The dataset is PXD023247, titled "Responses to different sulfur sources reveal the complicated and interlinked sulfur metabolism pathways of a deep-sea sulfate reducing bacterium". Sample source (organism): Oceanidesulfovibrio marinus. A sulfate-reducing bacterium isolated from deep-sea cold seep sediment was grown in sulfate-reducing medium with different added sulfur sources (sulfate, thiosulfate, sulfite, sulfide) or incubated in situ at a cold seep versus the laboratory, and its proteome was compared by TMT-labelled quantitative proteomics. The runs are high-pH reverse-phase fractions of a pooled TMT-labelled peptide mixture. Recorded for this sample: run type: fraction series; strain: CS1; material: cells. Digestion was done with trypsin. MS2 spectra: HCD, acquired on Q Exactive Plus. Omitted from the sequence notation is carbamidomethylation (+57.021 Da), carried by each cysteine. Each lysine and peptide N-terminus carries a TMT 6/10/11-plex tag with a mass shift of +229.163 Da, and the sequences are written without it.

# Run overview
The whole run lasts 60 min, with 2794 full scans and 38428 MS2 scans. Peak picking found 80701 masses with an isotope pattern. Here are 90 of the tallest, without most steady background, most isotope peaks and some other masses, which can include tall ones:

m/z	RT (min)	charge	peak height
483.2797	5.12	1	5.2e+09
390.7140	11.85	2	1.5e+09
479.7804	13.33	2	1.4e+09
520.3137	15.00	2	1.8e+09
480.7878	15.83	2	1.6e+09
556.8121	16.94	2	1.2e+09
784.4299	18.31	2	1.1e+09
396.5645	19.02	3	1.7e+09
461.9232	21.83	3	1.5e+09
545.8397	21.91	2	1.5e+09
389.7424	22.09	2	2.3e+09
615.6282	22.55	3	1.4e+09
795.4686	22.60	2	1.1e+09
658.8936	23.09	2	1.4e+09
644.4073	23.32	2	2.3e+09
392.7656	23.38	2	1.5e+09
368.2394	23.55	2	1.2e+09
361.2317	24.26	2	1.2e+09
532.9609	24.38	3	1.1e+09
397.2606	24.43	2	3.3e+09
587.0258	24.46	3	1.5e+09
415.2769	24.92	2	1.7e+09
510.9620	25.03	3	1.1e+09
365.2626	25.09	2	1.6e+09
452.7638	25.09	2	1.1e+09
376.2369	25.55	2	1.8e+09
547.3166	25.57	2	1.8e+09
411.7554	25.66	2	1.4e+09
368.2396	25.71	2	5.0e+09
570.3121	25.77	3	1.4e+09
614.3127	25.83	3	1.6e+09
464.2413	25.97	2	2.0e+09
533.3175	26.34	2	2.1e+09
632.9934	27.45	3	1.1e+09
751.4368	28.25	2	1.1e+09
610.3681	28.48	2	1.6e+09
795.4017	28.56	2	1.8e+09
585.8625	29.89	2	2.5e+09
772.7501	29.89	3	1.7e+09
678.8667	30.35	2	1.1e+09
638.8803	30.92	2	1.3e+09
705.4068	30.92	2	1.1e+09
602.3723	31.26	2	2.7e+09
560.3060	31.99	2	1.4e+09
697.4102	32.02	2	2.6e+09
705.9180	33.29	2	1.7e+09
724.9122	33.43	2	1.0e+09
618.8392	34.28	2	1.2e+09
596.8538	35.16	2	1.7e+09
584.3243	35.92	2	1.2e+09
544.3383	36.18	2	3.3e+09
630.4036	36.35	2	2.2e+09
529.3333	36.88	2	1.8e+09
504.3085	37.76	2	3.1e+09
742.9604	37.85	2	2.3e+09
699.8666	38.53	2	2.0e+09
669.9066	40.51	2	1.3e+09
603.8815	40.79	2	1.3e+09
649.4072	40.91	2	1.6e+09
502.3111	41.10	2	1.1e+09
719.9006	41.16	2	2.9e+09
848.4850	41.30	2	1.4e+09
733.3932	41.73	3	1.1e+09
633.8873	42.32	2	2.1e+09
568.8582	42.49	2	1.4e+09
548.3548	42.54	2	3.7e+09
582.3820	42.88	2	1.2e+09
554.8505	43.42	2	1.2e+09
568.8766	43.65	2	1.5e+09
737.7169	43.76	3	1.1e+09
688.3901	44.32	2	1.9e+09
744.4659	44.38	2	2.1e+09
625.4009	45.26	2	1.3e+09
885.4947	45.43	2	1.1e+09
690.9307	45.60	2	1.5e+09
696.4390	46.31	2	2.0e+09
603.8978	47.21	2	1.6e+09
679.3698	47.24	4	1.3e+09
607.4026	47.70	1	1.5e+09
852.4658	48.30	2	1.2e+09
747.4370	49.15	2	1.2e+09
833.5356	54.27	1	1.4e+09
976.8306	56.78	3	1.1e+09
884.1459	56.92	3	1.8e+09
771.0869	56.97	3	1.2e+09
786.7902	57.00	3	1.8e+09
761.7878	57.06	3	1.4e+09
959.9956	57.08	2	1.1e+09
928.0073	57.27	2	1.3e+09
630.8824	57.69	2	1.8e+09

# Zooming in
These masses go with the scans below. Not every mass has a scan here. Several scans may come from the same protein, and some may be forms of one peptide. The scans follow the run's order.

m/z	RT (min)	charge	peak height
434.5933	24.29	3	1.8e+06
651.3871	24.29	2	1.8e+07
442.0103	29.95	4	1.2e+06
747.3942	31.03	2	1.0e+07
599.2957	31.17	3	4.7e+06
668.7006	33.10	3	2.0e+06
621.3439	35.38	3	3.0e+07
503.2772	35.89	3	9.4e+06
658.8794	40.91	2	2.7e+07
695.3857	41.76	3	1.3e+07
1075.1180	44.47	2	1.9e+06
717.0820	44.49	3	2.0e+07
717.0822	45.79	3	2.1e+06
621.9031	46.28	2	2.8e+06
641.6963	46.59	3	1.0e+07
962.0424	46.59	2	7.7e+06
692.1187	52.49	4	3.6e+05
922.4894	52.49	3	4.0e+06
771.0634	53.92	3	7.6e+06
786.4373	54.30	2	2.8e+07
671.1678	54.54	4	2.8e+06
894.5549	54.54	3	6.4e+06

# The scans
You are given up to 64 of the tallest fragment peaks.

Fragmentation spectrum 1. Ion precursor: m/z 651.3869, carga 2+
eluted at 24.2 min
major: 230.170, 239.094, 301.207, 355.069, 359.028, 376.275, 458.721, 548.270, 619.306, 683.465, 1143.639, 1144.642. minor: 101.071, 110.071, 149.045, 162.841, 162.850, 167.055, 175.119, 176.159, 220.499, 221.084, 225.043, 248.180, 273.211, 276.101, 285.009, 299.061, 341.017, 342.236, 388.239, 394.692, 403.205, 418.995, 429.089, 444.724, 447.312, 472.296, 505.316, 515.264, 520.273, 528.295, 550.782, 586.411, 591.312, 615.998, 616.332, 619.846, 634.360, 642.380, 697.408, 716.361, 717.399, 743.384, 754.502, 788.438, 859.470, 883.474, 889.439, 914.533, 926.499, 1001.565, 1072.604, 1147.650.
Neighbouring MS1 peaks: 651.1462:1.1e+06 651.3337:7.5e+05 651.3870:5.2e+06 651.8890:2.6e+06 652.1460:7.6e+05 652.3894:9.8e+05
Marked peaks: 230.170 -> tag ion, 273.211 -> a1, 301.207 -> b1, 342.236 -> y4^2, 376.275 -> y1, 388.239 -> b2, 520.273 -> a3, 548.270 -> b3, 586.411 -> y3, 591.312 -> a4, 619.306 -> b4, 642.380 -> parent-H2O^2, 683.465 -> y4, 716.361 -> b5, 754.502 -> y5, 914.533 -> y6, 926.499 -> b7, 1001.565 -> y7
Match: ASCAPPLK - secure
Protein: LacI family transcriptional regulator (DQK91_05230, A0A6P1ZLQ6)

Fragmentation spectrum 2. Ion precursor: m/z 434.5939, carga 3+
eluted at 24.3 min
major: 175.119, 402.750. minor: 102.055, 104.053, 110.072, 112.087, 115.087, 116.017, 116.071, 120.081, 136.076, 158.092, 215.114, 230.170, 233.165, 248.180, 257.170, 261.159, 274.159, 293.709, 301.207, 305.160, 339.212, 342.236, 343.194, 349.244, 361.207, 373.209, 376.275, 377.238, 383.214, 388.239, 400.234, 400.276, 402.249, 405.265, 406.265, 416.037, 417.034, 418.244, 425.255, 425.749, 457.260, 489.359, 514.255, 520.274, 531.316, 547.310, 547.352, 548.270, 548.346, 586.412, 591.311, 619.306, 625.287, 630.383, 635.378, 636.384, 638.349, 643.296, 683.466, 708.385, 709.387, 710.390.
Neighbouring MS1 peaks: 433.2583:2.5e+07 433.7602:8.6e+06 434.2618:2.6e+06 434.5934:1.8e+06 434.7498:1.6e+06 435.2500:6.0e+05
The same neutral mass as scan 1, at another charge and at about the same time. Recurring here: scan 1's b1, b2, b3, b4, y1, y3, y4 and y4^2.
Marked peaks: 230.170 -> tag ion, 293.709 -> y3^2, 301.207 -> b1, 342.236 -> y4^2, 376.275 -> y1, 388.239 -> b2, 489.359 -> y2, 520.274 -> a3, 548.270 -> b3, 586.412 -> y3, 591.311 -> a4, 619.306 -> b4, 683.466 -> y4
Match: ASCAPPLK - secure
Protein: LacI family transcriptional regulator (DQK91_05230, A0A6P1ZLQ6)
Probably co-isolated: AVM[Oxidation]LEMAHR/3 at m/z 434.90, with 175.119 -> y1, 383.214 -> y3, 400.276 -> b2, 514.255 -> y4, 547.310 -> b3, 643.296 -> y5

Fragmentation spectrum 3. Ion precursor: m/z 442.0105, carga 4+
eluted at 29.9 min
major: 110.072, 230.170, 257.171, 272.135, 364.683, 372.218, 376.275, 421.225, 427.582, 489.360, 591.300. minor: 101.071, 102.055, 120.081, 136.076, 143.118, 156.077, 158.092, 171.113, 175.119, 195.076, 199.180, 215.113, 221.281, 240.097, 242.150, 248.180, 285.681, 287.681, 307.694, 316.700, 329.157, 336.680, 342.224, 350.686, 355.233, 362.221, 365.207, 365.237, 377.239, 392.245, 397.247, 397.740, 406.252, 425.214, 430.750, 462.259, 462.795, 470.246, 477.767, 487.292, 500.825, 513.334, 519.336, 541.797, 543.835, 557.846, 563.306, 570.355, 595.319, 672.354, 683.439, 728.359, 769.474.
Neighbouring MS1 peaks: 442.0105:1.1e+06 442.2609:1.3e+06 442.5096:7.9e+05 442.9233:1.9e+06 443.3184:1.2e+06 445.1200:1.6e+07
Marked peaks: 101.071 -> imm. Q, 102.055 -> imm. E, 110.072 -> imm. H, 143.118 -> internal LG-CO, 171.113 -> internal LG, 230.170 -> tag ion, 242.150 -> internal IQ, 257.171 -> y2^2, 285.681 -> y3^2, 342.224 -> y4^2, 355.233 -> internal LIQ, 364.683 -> b4^2, 376.275 -> y1, 392.245 -> y8^3, 397.740 -> y5-NH3^2, 406.252 -> y5^2, 421.225 -> b5^2, 462.259 -> b2, 462.795 -> y6^2, 477.767 -> b6^2, 513.334 -> y2, 519.336 -> y7^2, 541.797 -> b7^2, 563.306 -> a3, 570.355 -> y3, 591.300 -> b3, 683.439 -> y4, 728.359 -> b4
Match: MTEHLIQLGHK - secure
Protein: LacI family transcriptional regulator (DQK91_05230, A0A6P1ZLQ6)

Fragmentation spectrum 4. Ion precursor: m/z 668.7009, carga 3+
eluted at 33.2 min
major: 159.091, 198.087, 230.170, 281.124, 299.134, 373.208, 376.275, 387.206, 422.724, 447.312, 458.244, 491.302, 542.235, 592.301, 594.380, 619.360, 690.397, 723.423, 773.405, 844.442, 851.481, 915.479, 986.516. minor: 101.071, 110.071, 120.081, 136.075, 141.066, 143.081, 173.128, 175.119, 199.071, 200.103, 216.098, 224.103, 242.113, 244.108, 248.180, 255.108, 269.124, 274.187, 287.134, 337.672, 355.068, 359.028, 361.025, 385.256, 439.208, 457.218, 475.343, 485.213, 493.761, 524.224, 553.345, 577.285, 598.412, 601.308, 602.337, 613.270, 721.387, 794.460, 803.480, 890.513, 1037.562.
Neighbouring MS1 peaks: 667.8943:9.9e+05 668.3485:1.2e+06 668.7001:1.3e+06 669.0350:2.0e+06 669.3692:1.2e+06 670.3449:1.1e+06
Marked peaks: 101.071 -> imm. Q, 230.170 -> tag ion, 269.124 -> internal AQS-H2O, 287.134 -> internal AQS, 376.275 -> y1, 491.302 -> y2, 577.285 -> b3, 602.337 -> y3-NH3, 619.360 -> y3, 690.397 -> y4, 773.405 -> b5, 803.480 -> y5, 844.442 -> b6, 851.481 -> b7-CH4SO, 890.513 -> y6, 915.479 -> b7, 986.516 -> b8
Match: AM[Oxidation]EPVAAAQSLAQDK - secure
Protein: HD domain-containing protein (DQK91_01955, A0A6P1ZQ63)

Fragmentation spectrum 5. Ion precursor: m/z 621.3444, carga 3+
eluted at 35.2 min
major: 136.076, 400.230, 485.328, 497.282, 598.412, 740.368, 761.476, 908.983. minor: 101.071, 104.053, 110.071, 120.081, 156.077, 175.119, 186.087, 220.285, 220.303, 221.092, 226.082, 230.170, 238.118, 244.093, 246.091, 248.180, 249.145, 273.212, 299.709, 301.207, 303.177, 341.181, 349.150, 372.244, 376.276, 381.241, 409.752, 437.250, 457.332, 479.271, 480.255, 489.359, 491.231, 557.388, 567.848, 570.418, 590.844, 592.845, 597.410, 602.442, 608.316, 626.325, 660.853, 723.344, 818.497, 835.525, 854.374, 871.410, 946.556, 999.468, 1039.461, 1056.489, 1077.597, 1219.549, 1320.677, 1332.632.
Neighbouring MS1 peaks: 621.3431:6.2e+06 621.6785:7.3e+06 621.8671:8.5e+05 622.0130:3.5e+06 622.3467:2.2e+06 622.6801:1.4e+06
Marked peaks: none made
Match: unassigned

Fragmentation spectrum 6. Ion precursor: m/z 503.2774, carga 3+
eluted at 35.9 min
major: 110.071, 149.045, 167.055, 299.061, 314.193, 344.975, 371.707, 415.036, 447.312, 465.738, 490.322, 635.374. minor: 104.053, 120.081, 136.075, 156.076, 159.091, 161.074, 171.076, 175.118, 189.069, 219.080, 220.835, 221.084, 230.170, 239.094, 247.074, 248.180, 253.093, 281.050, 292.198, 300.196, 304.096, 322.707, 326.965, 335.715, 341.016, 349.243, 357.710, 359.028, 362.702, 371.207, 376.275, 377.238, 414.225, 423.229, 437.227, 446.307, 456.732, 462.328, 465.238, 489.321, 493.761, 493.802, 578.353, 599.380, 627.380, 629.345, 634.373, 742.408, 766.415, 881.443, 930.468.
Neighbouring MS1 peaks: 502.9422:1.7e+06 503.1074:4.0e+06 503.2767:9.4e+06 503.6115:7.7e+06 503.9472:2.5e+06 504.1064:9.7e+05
Marked peaks: 104.053 -> imm. M, 110.071 -> imm. H, 120.081 -> imm. F, 161.074 -> internal MG-CO, 189.069 -> internal MG, 219.080 -> internal DM-CO, 230.170 -> tag ion, 247.074 -> internal DM, 253.093 -> internal HD, 304.096 -> internal DMG, 314.193 -> b3^2, 349.243 -> a1, 362.702 -> b4-H2O^2, 371.707 -> b4^2, 376.275 -> y1, 377.238 -> b1, 437.227 -> b5^2, 447.312 -> y2, 456.732 -> b6-H2O^2, 462.328 -> a2, 465.738 -> b6^2, 490.322 -> b2, 578.353 -> y3, 599.380 -> a3, 627.380 -> b3, 635.374 -> y4, 742.408 -> b4, 766.415 -> y5, 881.443 -> y6, 930.468 -> b6
Match: FLHDMGMAK - secure
Protein: HD domain-containing protein (DQK91_01955, A0A6P1ZQ63)

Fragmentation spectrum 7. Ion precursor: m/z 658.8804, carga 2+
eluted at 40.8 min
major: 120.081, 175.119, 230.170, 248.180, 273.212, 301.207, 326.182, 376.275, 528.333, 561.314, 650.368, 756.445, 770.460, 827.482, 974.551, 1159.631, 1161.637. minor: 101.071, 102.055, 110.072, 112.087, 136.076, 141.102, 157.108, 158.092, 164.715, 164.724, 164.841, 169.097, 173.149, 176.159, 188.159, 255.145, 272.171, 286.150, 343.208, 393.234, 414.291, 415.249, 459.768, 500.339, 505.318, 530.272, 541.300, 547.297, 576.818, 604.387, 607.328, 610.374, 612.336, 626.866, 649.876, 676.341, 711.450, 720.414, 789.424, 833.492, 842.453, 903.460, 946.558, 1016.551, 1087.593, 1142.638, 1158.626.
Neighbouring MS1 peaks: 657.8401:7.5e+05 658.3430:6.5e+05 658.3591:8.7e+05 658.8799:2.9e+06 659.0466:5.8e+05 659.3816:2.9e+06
Marked peaks: 112.087 -> imm. R-NH3, 120.081 -> imm. F, 141.102 -> internal PA-CO, 157.108 -> y1-H2O, 158.092 -> y1-NH3, 169.097 -> internal PA, 175.119 -> y1, 230.170 -> tag ion, 273.212 -> a1, 301.207 -> b1, 326.182 -> y3-NH3, 343.208 -> y3, 414.291 -> b2, 500.339 -> a3, 528.333 -> b3, 561.314 -> y5, 649.876 -> parent-H2O^2, 650.368 -> parent-NH3^2, 676.341 -> y6, 756.445 -> b5, 789.424 -> y7, 827.482 -> b6, 903.460 -> y8, 946.558 -> a7, 974.551 -> b7, 1016.551 -> y9, 1142.638 -> b9
Match: ALNLDAFPAR - secure
Protein: Glycosyltransferase (E8L03_01195, A0ABX6NAK4)

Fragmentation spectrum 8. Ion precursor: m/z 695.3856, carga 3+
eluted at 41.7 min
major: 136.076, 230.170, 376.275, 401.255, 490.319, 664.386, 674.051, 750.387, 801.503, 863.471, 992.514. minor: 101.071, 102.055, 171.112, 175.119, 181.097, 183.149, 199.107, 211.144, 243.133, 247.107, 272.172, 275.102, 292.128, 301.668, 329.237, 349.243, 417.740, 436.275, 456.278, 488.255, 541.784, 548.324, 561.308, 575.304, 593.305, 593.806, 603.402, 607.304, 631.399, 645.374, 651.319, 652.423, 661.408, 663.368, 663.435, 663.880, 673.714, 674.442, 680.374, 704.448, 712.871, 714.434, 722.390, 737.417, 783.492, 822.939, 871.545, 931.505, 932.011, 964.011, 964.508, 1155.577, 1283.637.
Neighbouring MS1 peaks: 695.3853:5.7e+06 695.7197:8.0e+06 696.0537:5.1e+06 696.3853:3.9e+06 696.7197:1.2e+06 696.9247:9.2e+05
Marked peaks: 101.071 -> imm. Q, 102.055 -> imm. E, 136.076 -> imm. Y, 171.112 -> internal PT-CO, 181.097 -> internal PT-H2O, 199.107 -> internal PT, 230.170 -> tag ion, 243.133 -> internal LE, 292.128 -> internal YQ, 376.275 -> y1, 401.255 -> y5^2, 456.278 -> y6-H2O^2, 488.255 -> b2, 490.319 -> y2, 603.402 -> y3, 651.319 -> b3, 704.448 -> y4, 722.390 -> a4, 750.387 -> b4, 783.492 -> y5-H2O, 801.503 -> y5, 863.471 -> b5, 992.514 -> b6, 1155.577 -> b7, 1283.637 -> b8
Match: EEYVLEYQPTLNK - secure
Protein: LacI family transcriptional regulator (DQK91_05230, A0A6P1ZLQ6)

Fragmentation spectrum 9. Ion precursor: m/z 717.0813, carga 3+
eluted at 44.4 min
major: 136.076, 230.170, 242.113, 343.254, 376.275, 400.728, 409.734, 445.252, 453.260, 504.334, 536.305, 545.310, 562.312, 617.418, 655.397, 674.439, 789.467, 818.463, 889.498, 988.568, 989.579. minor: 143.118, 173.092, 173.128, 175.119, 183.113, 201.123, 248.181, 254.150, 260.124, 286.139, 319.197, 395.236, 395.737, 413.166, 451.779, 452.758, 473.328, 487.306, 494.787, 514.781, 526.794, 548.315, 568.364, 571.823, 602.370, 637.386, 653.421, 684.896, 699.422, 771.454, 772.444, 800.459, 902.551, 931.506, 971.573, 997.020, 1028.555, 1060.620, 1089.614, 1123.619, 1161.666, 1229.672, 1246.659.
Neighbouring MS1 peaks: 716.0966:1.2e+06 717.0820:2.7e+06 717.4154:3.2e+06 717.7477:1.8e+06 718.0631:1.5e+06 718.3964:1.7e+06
Marked peaks: 136.076 -> imm. Y, 173.092 -> internal TA, 173.128 -> internal VT-CO, 183.113 -> internal VT-H2O, 201.123 -> internal VT, 230.170 -> tag ion, 242.113 -> internal TAS-H2O, 260.124 -> internal TAS, 286.139 -> internal LN[Deamidated]G, 343.254 -> b1, 376.275 -> y1, 395.236 -> y5^2, 451.779 -> y6^2, 487.306 -> y2-NH3, 504.334 -> y2, 568.364 -> b4, 617.418 -> y3, 637.386 -> b5-H2O, 655.397 -> b5, 674.439 -> y4, 772.444 -> y5-NH3, 789.467 -> y5, 818.463 -> b6, 889.498 -> b7, 902.551 -> y6, 971.573 -> y7-H2O, 988.568 -> b8, 989.579 -> y7, 1060.620 -> y8, 1089.614 -> b9, 1161.666 -> y9, 1229.672 -> b11-H2O
Match: LPAGSYAVTASLN[Deamidated]GIQK - secure
Protein: Carboxypeptidase regulatory-like domain-containing protein (DQK91_13125, A0A6P1ZHN7)

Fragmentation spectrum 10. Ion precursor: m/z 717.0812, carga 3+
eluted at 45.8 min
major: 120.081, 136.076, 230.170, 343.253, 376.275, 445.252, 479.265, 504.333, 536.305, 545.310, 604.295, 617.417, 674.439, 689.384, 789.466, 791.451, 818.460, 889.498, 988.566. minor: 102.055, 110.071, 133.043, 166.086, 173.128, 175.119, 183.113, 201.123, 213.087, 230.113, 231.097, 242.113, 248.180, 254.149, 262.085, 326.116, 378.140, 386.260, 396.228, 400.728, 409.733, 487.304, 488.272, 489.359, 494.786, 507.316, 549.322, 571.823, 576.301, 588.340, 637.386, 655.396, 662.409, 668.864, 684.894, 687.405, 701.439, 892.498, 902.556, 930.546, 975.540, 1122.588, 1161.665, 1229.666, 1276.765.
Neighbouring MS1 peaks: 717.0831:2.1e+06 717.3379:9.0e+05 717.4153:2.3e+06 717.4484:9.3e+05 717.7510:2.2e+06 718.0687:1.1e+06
Same precursor as scan 9. Recurring here: that scan's b8, y1, y2, y3, y4, y5, y6 and y9.
Marked peaks: 136.076 -> imm. Y, 230.170 -> tag ion, 343.253 -> b1, 376.275 -> y1, 487.304 -> y2-NH3, 504.333 -> y2, 617.417 -> y3, 637.386 -> b5-H2O, 655.396 -> b5, 674.439 -> y4, 789.466 -> y5, 818.460 -> b6, 889.498 -> b7, 902.556 -> y6, 988.566 -> b8, 1161.665 -> y9, 1229.666 -> b11-H2O
Match: LPAGSYAVTASLN[Deamidated]GIQK - secure
Protein: Carboxypeptidase regulatory-like domain-containing protein (DQK91_13125, A0A6P1ZHN7)

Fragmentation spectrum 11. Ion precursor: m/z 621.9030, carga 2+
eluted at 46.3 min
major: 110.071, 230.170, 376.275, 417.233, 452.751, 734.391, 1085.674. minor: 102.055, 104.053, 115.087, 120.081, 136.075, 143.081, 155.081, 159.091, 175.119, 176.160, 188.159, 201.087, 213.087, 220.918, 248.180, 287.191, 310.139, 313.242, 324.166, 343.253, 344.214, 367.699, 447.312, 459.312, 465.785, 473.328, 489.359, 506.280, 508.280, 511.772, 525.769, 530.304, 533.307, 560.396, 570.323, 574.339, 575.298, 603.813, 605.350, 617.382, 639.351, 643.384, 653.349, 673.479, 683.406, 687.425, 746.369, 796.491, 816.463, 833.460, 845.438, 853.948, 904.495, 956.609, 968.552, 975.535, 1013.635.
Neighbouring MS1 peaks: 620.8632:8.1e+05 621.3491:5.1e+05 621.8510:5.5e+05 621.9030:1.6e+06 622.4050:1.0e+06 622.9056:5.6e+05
Marked peaks: 159.091 -> imm. W, 230.170 -> tag ion, 287.191 -> b1, 376.275 -> y1, 447.312 -> y2, 560.396 -> y3, 570.323 -> b3, 673.479 -> y4, 683.406 -> b4, 796.491 -> b5, 956.609 -> y6
Match: GPWLLAK - probable
Protein: Carboxypeptidase regulatory-like domain-containing protein (DQK91_13125, A0A6P1ZHN7)

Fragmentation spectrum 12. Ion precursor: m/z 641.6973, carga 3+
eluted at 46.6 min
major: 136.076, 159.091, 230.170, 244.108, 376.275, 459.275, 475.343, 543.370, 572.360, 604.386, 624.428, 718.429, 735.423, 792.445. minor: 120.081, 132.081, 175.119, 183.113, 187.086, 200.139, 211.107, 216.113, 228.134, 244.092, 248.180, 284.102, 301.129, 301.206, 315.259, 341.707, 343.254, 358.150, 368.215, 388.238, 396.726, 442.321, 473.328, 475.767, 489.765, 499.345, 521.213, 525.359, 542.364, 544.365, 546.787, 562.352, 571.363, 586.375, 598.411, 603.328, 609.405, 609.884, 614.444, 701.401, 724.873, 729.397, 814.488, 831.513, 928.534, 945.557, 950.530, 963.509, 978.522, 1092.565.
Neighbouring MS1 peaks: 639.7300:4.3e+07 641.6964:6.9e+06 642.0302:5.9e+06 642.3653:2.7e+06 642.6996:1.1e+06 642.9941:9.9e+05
Marked peaks: 136.076 -> imm. Y, 159.091 -> imm. W, 200.139 -> internal NL-CO, 216.113 -> internal GW-CO, 228.134 -> internal NL, 230.170 -> tag ion, 244.092 -> internal NE, 244.108 -> internal GW, 301.129 -> internal WN, 301.206 -> b1, 358.150 -> internal GWN, 376.275 -> y1, 388.238 -> b2, 459.275 -> b3, 475.343 -> y2, 521.213 -> internal YGWN, 544.365 -> a4, 572.360 -> b4, 586.375 -> y3-H2O, 604.386 -> y3, 701.401 -> y4-NH3, 718.429 -> y4, 735.423 -> b5, 792.445 -> b6, 814.488 -> y5-NH3, 831.513 -> y5, 928.534 -> y6-NH3, 945.557 -> y6, 950.530 -> a7, 978.522 -> b7, 1092.565 -> b8
Match: ASAIYGWNLNEVK - secure
Protein: Uncharacterized protein (E8L03_15345, A0ABX6NI07)

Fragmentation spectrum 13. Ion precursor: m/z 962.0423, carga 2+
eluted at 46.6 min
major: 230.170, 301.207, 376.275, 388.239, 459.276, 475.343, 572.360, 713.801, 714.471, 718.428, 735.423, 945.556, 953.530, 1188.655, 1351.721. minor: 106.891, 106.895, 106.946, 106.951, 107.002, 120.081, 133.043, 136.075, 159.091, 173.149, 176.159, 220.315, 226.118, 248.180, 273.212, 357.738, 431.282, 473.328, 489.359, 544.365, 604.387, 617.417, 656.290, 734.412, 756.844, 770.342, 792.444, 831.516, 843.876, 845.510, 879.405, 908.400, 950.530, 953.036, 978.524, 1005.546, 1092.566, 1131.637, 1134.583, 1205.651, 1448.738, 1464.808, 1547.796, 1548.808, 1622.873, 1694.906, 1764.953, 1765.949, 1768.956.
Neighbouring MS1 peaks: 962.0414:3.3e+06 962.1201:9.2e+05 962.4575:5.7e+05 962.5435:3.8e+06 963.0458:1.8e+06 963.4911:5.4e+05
Same neutral mass as scan 12, at another charge and at about the same time. Shared peaks include scan 12's b7, b8, y1, y2, y3, y4, y5 and y6.
Marked peaks: 136.075 -> imm. Y, 159.091 -> imm. W, 230.170 -> tag ion, 273.212 -> a1, 301.207 -> b1, 376.275 -> y1, 388.239 -> b2, 431.282 -> a3, 459.276 -> b3, 475.343 -> y2, 544.365 -> a4, 572.360 -> b4, 604.387 -> y3, 718.428 -> y4, 735.423 -> b5, 792.444 -> b6, 831.516 -> y5, 945.556 -> y6, 950.530 -> a7, 953.036 -> parent-H2O^2, 953.530 -> parent-NH3^2, 978.524 -> b7, 1092.566 -> b8, 1131.637 -> y7, 1188.655 -> y8, 1205.651 -> b9, 1351.721 -> y9, 1448.738 -> b11, 1464.808 -> y10, 1547.796 -> b12, 1548.808 -> b12 iso1, 1622.873 -> y12
Match: ASAIYGWNLNEVK - secure
Protein: Uncharacterized protein (E8L03_15345, A0ABX6NI07)

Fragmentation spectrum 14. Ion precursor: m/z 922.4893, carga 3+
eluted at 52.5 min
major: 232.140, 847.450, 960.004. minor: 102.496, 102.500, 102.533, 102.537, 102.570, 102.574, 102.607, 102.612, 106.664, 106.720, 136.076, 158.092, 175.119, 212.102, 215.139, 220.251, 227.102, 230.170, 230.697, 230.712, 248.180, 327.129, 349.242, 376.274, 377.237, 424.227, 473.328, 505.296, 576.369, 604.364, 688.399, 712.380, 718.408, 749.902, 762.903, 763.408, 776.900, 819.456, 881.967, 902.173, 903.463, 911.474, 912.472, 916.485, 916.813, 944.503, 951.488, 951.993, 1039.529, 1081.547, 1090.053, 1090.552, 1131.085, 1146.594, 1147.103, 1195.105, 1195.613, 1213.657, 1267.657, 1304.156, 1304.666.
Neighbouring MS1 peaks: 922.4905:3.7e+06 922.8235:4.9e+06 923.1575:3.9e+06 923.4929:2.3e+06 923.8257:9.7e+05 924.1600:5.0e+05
Marked peaks: 158.092 -> y1-NH3, 175.119 -> y1, 215.139 -> internal TL, 227.102 -> internal EP, 230.170 -> tag ion, 232.140 -> y2, 349.242 -> a1, 377.237 -> b1, 505.296 -> b2, 576.369 -> a3, 604.364 -> b3, 688.399 -> y6, 712.380 -> b10^2, 718.408 -> b4, 749.902 -> y12^2, 776.900 -> b11^2, 819.456 -> a5, 847.450 -> b5, 881.967 -> b13^2, 911.474 -> y15^2, 916.485 -> parent-H2O^3, 916.813 -> parent-NH3^3, 944.503 -> b6, 951.488 -> y16-NH3^2, 951.993 -> y16-NH3^2 iso1, 960.004 -> y16^2, 1039.529 -> b15^2, 1081.547 -> y18^2, 1090.053 -> b16^2, 1090.552 -> b16^2 iso1, 1131.085 -> y19^2, 1146.594 -> b17^2, 1147.103 -> b17^2 iso1, 1195.105 -> y20^2, 1195.613 -> y20^2 iso1, 1213.657 -> y10, 1267.657 -> b9
Match: FQVNEPPPEREPIWETLIEGR - secure
Protein: Uncharacterized protein (E8L03_15345, A0ABX6NI07)

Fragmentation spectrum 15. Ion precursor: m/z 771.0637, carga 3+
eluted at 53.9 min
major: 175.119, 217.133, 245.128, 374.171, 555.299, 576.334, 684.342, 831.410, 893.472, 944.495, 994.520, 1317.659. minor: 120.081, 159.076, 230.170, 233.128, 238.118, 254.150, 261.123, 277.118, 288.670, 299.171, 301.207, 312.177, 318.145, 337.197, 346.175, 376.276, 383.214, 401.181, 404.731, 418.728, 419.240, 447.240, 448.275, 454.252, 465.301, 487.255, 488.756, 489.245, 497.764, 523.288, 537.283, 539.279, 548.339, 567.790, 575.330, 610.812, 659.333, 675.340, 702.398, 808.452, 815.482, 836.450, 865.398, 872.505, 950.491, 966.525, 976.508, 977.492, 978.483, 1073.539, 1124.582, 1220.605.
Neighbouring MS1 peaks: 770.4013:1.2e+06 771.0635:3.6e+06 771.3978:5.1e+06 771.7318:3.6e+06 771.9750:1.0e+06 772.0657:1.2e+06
Marked peaks: 120.081 -> imm. F, 159.076 -> internal GT, 175.119 -> y1, 217.133 -> internal PF-CO, 230.170 -> tag ion, 233.128 -> internal PY-CO, 245.128 -> internal PF, 261.123 -> internal PY, 277.118 -> internal FE, 301.207 -> b1, 312.177 -> y2, 318.145 -> internal PYG, 346.175 -> internal TPF, 374.171 -> internal PFE, 383.214 -> y3, 448.275 -> b2, 454.252 -> y4, 487.255 -> internal PFEL, 548.339 -> a3, 555.299 -> y5, 576.334 -> b3, 610.812 -> y10^2, 659.333 -> y11^2, 684.342 -> y6, 808.452 -> a5, 831.410 -> y7, 836.450 -> b5, 893.472 -> b6, 944.495 -> y8, 966.525 -> a7, 976.508 -> b7-H2O, 977.492 -> b7-NH3, 994.520 -> b7, 1073.539 -> y9, 1220.605 -> y10, 1317.659 -> y11
Match: AFQPYGTPFELFETAAHR - secure
Protein: Uncharacterized protein (E8L03_15345, A0ABX6NI07)

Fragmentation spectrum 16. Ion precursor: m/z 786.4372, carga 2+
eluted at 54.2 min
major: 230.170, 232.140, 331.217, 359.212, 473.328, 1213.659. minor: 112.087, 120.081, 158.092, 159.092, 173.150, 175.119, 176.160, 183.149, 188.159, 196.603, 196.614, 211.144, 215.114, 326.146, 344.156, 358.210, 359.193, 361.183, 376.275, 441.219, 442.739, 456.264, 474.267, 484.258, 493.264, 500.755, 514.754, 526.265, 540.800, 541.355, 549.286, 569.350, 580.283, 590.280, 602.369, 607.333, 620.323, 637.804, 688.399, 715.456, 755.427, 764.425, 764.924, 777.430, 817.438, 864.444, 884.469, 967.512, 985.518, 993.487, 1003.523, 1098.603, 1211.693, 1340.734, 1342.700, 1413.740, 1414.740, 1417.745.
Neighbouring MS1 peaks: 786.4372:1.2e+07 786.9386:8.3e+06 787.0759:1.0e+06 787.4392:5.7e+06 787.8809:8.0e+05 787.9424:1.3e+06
Relative to scan 14, the neutral mass is about 1193.59 Da lighter. The peaks in common include scan 14's y1, y2, y6 and y10.
Marked peaks: 112.087 -> imm. R-NH3, 158.092 -> y1-NH3, 159.092 -> imm. W, 175.119 -> y1, 183.149 -> internal PI-CO, 211.144 -> internal PI, 215.114 -> y2-NH3, 230.170 -> tag ion, 232.140 -> y2, 331.217 -> a1, 344.156 -> y3-NH3, 359.212 -> b1, 361.183 -> y3, 456.264 -> b2, 474.267 -> y4, 493.264 -> y8-H2O^2, 526.265 -> internal PIWE, 541.355 -> a3, 569.350 -> b3, 607.333 -> y10^2, 688.399 -> y6, 755.427 -> b4, 777.430 -> parent-H2O^2, 817.438 -> y7, 884.469 -> b5, 967.512 -> b6-H2O, 985.518 -> b6, 1003.523 -> y8, 1098.603 -> b7, 1211.693 -> b8, 1213.659 -> y10, 1340.734 -> b9
Match: EPIWETLIEGR - secure
Protein: Uncharacterized protein (E8L03_15345, A0ABX6NI07)
Probably co-isolated: GFDAPFEEGM[Oxidation]VFALEPK/3 at m/z 786.74, with 376.275 -> y1, 473.328 -> y2, 549.286 -> b3, 602.369 -> y3, 620.323 -> b4, 715.456 -> y4, 864.444 -> b6, 993.487 -> b7

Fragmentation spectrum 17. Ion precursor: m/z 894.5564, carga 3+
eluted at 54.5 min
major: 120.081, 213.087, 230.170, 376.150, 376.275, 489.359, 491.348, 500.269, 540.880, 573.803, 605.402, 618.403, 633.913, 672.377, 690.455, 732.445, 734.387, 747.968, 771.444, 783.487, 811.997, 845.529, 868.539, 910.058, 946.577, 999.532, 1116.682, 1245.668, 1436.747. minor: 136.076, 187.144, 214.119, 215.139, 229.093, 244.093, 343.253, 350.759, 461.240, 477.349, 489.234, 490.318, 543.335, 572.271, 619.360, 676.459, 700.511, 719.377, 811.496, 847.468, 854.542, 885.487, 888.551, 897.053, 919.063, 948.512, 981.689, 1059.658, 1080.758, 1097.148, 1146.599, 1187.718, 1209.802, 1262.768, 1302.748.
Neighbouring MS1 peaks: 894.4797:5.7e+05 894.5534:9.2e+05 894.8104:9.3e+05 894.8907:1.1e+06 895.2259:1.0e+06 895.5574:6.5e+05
Marked peaks: 187.144 -> internal LT-CO, 215.139 -> internal LT, 230.170 -> tag ion, 244.093 -> internal NE, 343.253 -> b1, 350.759 -> b2^2, 376.275 -> y1, 489.359 -> y2, 491.348 -> b5^2, 540.880 -> b6^2, 605.402 -> b7^2, 618.403 -> y3, 633.913 -> b8^2, 690.455 -> b9^2, 700.511 -> b2, 732.445 -> y4, 747.968 -> b10^2, 783.487 -> b11^2, 811.997 -> b12^2, 845.529 -> y5, 868.539 -> b13^2, 888.551 -> parent-H2O^3, 910.058 -> b14-H2O^2, 919.063 -> b14^2, 946.577 -> y6, 981.689 -> b5, 1059.658 -> y7, 1080.758 -> b6, 1097.148 -> b17^2, 1116.682 -> y8, 1187.718 -> y9, 1209.802 -> b7, 1302.748 -> y10
Match: LKPALVEGLDAGLTINEIK - secure
Protein: Carboxymuconolactone decarboxylase (DQK91_16445, A0A6P1ZD54)

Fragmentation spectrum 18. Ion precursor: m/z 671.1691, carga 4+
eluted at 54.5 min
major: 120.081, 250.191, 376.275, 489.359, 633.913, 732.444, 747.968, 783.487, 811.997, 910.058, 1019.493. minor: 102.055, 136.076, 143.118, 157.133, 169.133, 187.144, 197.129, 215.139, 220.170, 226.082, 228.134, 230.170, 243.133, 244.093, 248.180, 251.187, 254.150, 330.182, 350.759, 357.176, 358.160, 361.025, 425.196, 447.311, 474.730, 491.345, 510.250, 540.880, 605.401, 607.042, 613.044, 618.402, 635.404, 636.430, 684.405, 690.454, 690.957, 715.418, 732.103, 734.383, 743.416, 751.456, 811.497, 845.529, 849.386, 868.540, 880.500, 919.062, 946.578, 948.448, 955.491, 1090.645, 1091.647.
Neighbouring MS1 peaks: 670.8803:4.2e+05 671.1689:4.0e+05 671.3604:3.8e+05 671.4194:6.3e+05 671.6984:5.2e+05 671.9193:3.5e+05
Same neutral mass as scan 17, at another charge and at about the same time. Recurring here: that scan's b13^2, b14^2, y1, y2, y3, y4, y5 and y6.
Marked peaks: 102.055 -> imm. E, 187.144 -> internal LT-CO, 197.129 -> internal LT-H2O, 215.139 -> internal LT, 226.082 -> internal NE-H2O, 228.134 -> internal IN, 230.170 -> tag ion, 243.133 -> internal EI, 244.093 -> internal NE, 350.759 -> b2^2, 357.176 -> internal INE, 376.275 -> y1, 489.359 -> y2, 491.345 -> b5^2, 540.880 -> b6^2, 605.401 -> b7^2, 618.402 -> y3, 633.913 -> b8^2, 690.454 -> b9^2, 690.957 -> b9^2 iso1, 715.418 -> y4-NH3, 732.444 -> y4, 747.968 -> b10^2, 783.487 -> b11^2, 811.997 -> b12^2, 845.529 -> y5, 868.540 -> b13^2, 910.058 -> b14-H2O^2, 919.062 -> b14^2, 946.578 -> y6
Match: LKPALVEGLDAGLTINEIK - secure
Protein: Carboxymuconolactone decarboxylase (DQK91_16445, A0A6P1ZD54)

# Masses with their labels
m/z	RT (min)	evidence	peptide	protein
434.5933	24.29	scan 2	ASCAPPLK	LacI family transcriptional regulator (A0A6P1ZLQ6)
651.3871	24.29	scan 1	ASCAPPLK	LacI family transcriptional regulator (A0A6P1ZLQ6)
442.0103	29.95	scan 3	MTEHLIQLGHK	LacI family transcriptional regulator (A0A6P1ZLQ6)
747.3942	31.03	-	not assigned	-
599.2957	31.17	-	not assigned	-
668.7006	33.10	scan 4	AM[Oxidation]EPVAAAQSLAQDK	HD domain-containing protein (A0A6P1ZQ63)
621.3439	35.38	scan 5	not assigned	-
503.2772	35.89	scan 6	FLHDMGMAK	HD domain-containing protein (A0A6P1ZQ63)
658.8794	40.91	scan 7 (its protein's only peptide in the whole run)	ALNLDAFPAR	Glycosyltransferase (A0ABX6NAK4) (rests on one peptide)
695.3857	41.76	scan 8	EEYVLEYQPTLNK	LacI family transcriptional regulator (A0A6P1ZLQ6)
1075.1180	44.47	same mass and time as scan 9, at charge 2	LPAGSYAVTASLN[Deamidated]GIQK	Carboxypeptidase regulatory-like domain-containing protein (A0A6P1ZHN7)
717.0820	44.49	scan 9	LPAGSYAVTASLN[Deamidated]GIQK	Carboxypeptidase regulatory-like domain-containing protein (A0A6P1ZHN7)
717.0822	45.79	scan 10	LPAGSYAVTASLN[Deamidated]GIQK	Carboxypeptidase regulatory-like domain-containing protein (A0A6P1ZHN7)
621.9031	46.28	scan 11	GPWLLAK	Carboxypeptidase regulatory-like domain-containing protein (A0A6P1ZHN7)
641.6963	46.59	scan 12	ASAIYGWNLNEVK	Uncharacterized protein (A0ABX6NI07)
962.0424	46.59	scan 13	ASAIYGWNLNEVK	Uncharacterized protein (A0ABX6NI07)
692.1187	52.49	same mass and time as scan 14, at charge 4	FQVNEPPPEREPIWETLIEGR	Uncharacterized protein (A0ABX6NI07)
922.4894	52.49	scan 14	FQVNEPPPEREPIWETLIEGR	Uncharacterized protein (A0ABX6NI07)
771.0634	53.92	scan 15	AFQPYGTPFELFETAAHR	Uncharacterized protein (A0ABX6NI07)
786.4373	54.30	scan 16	EPIWETLIEGR	Uncharacterized protein (A0ABX6NI07)
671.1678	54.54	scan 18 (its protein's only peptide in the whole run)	LKPALVEGLDAGLTINEIK	Carboxymuconolactone decarboxylase (A0A6P1ZD54) (rests on one peptide)
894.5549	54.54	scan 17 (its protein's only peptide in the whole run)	LKPALVEGLDAGLTINEIK	Carboxymuconolactone decarboxylase (A0A6P1ZD54) (rests on one peptide)

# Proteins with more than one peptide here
- Scans 1, 2, 3 and 8: 3 peptides of LacI family transcriptional regulator (DQK91_05230, A0A6P1ZLQ6). These scans cover residues 170-180, 215-227 and 331-338 of its 338 residues.
- Scans 4 and 6: 2 peptides of HD domain-containing protein (DQK91_01955, A0A6P1ZQ63). These scans cover residues 199-207 and 298-312 of its 331 residues.
- Scans 9, 10 and 11: 2 peptides of Carboxypeptidase regulatory-like domain-containing protein (DQK91_13125, A0A6P1ZHN7). These scans cover residues 97-120 of its 137 residues.
- Scans 12, 13, 14, 15 and 16: 4 peptides of Uncharacterized protein (E8L03_15345, A0ABX6NI07). These scans cover residues 115-127, 152-169 and 184-204 of its 215 residues.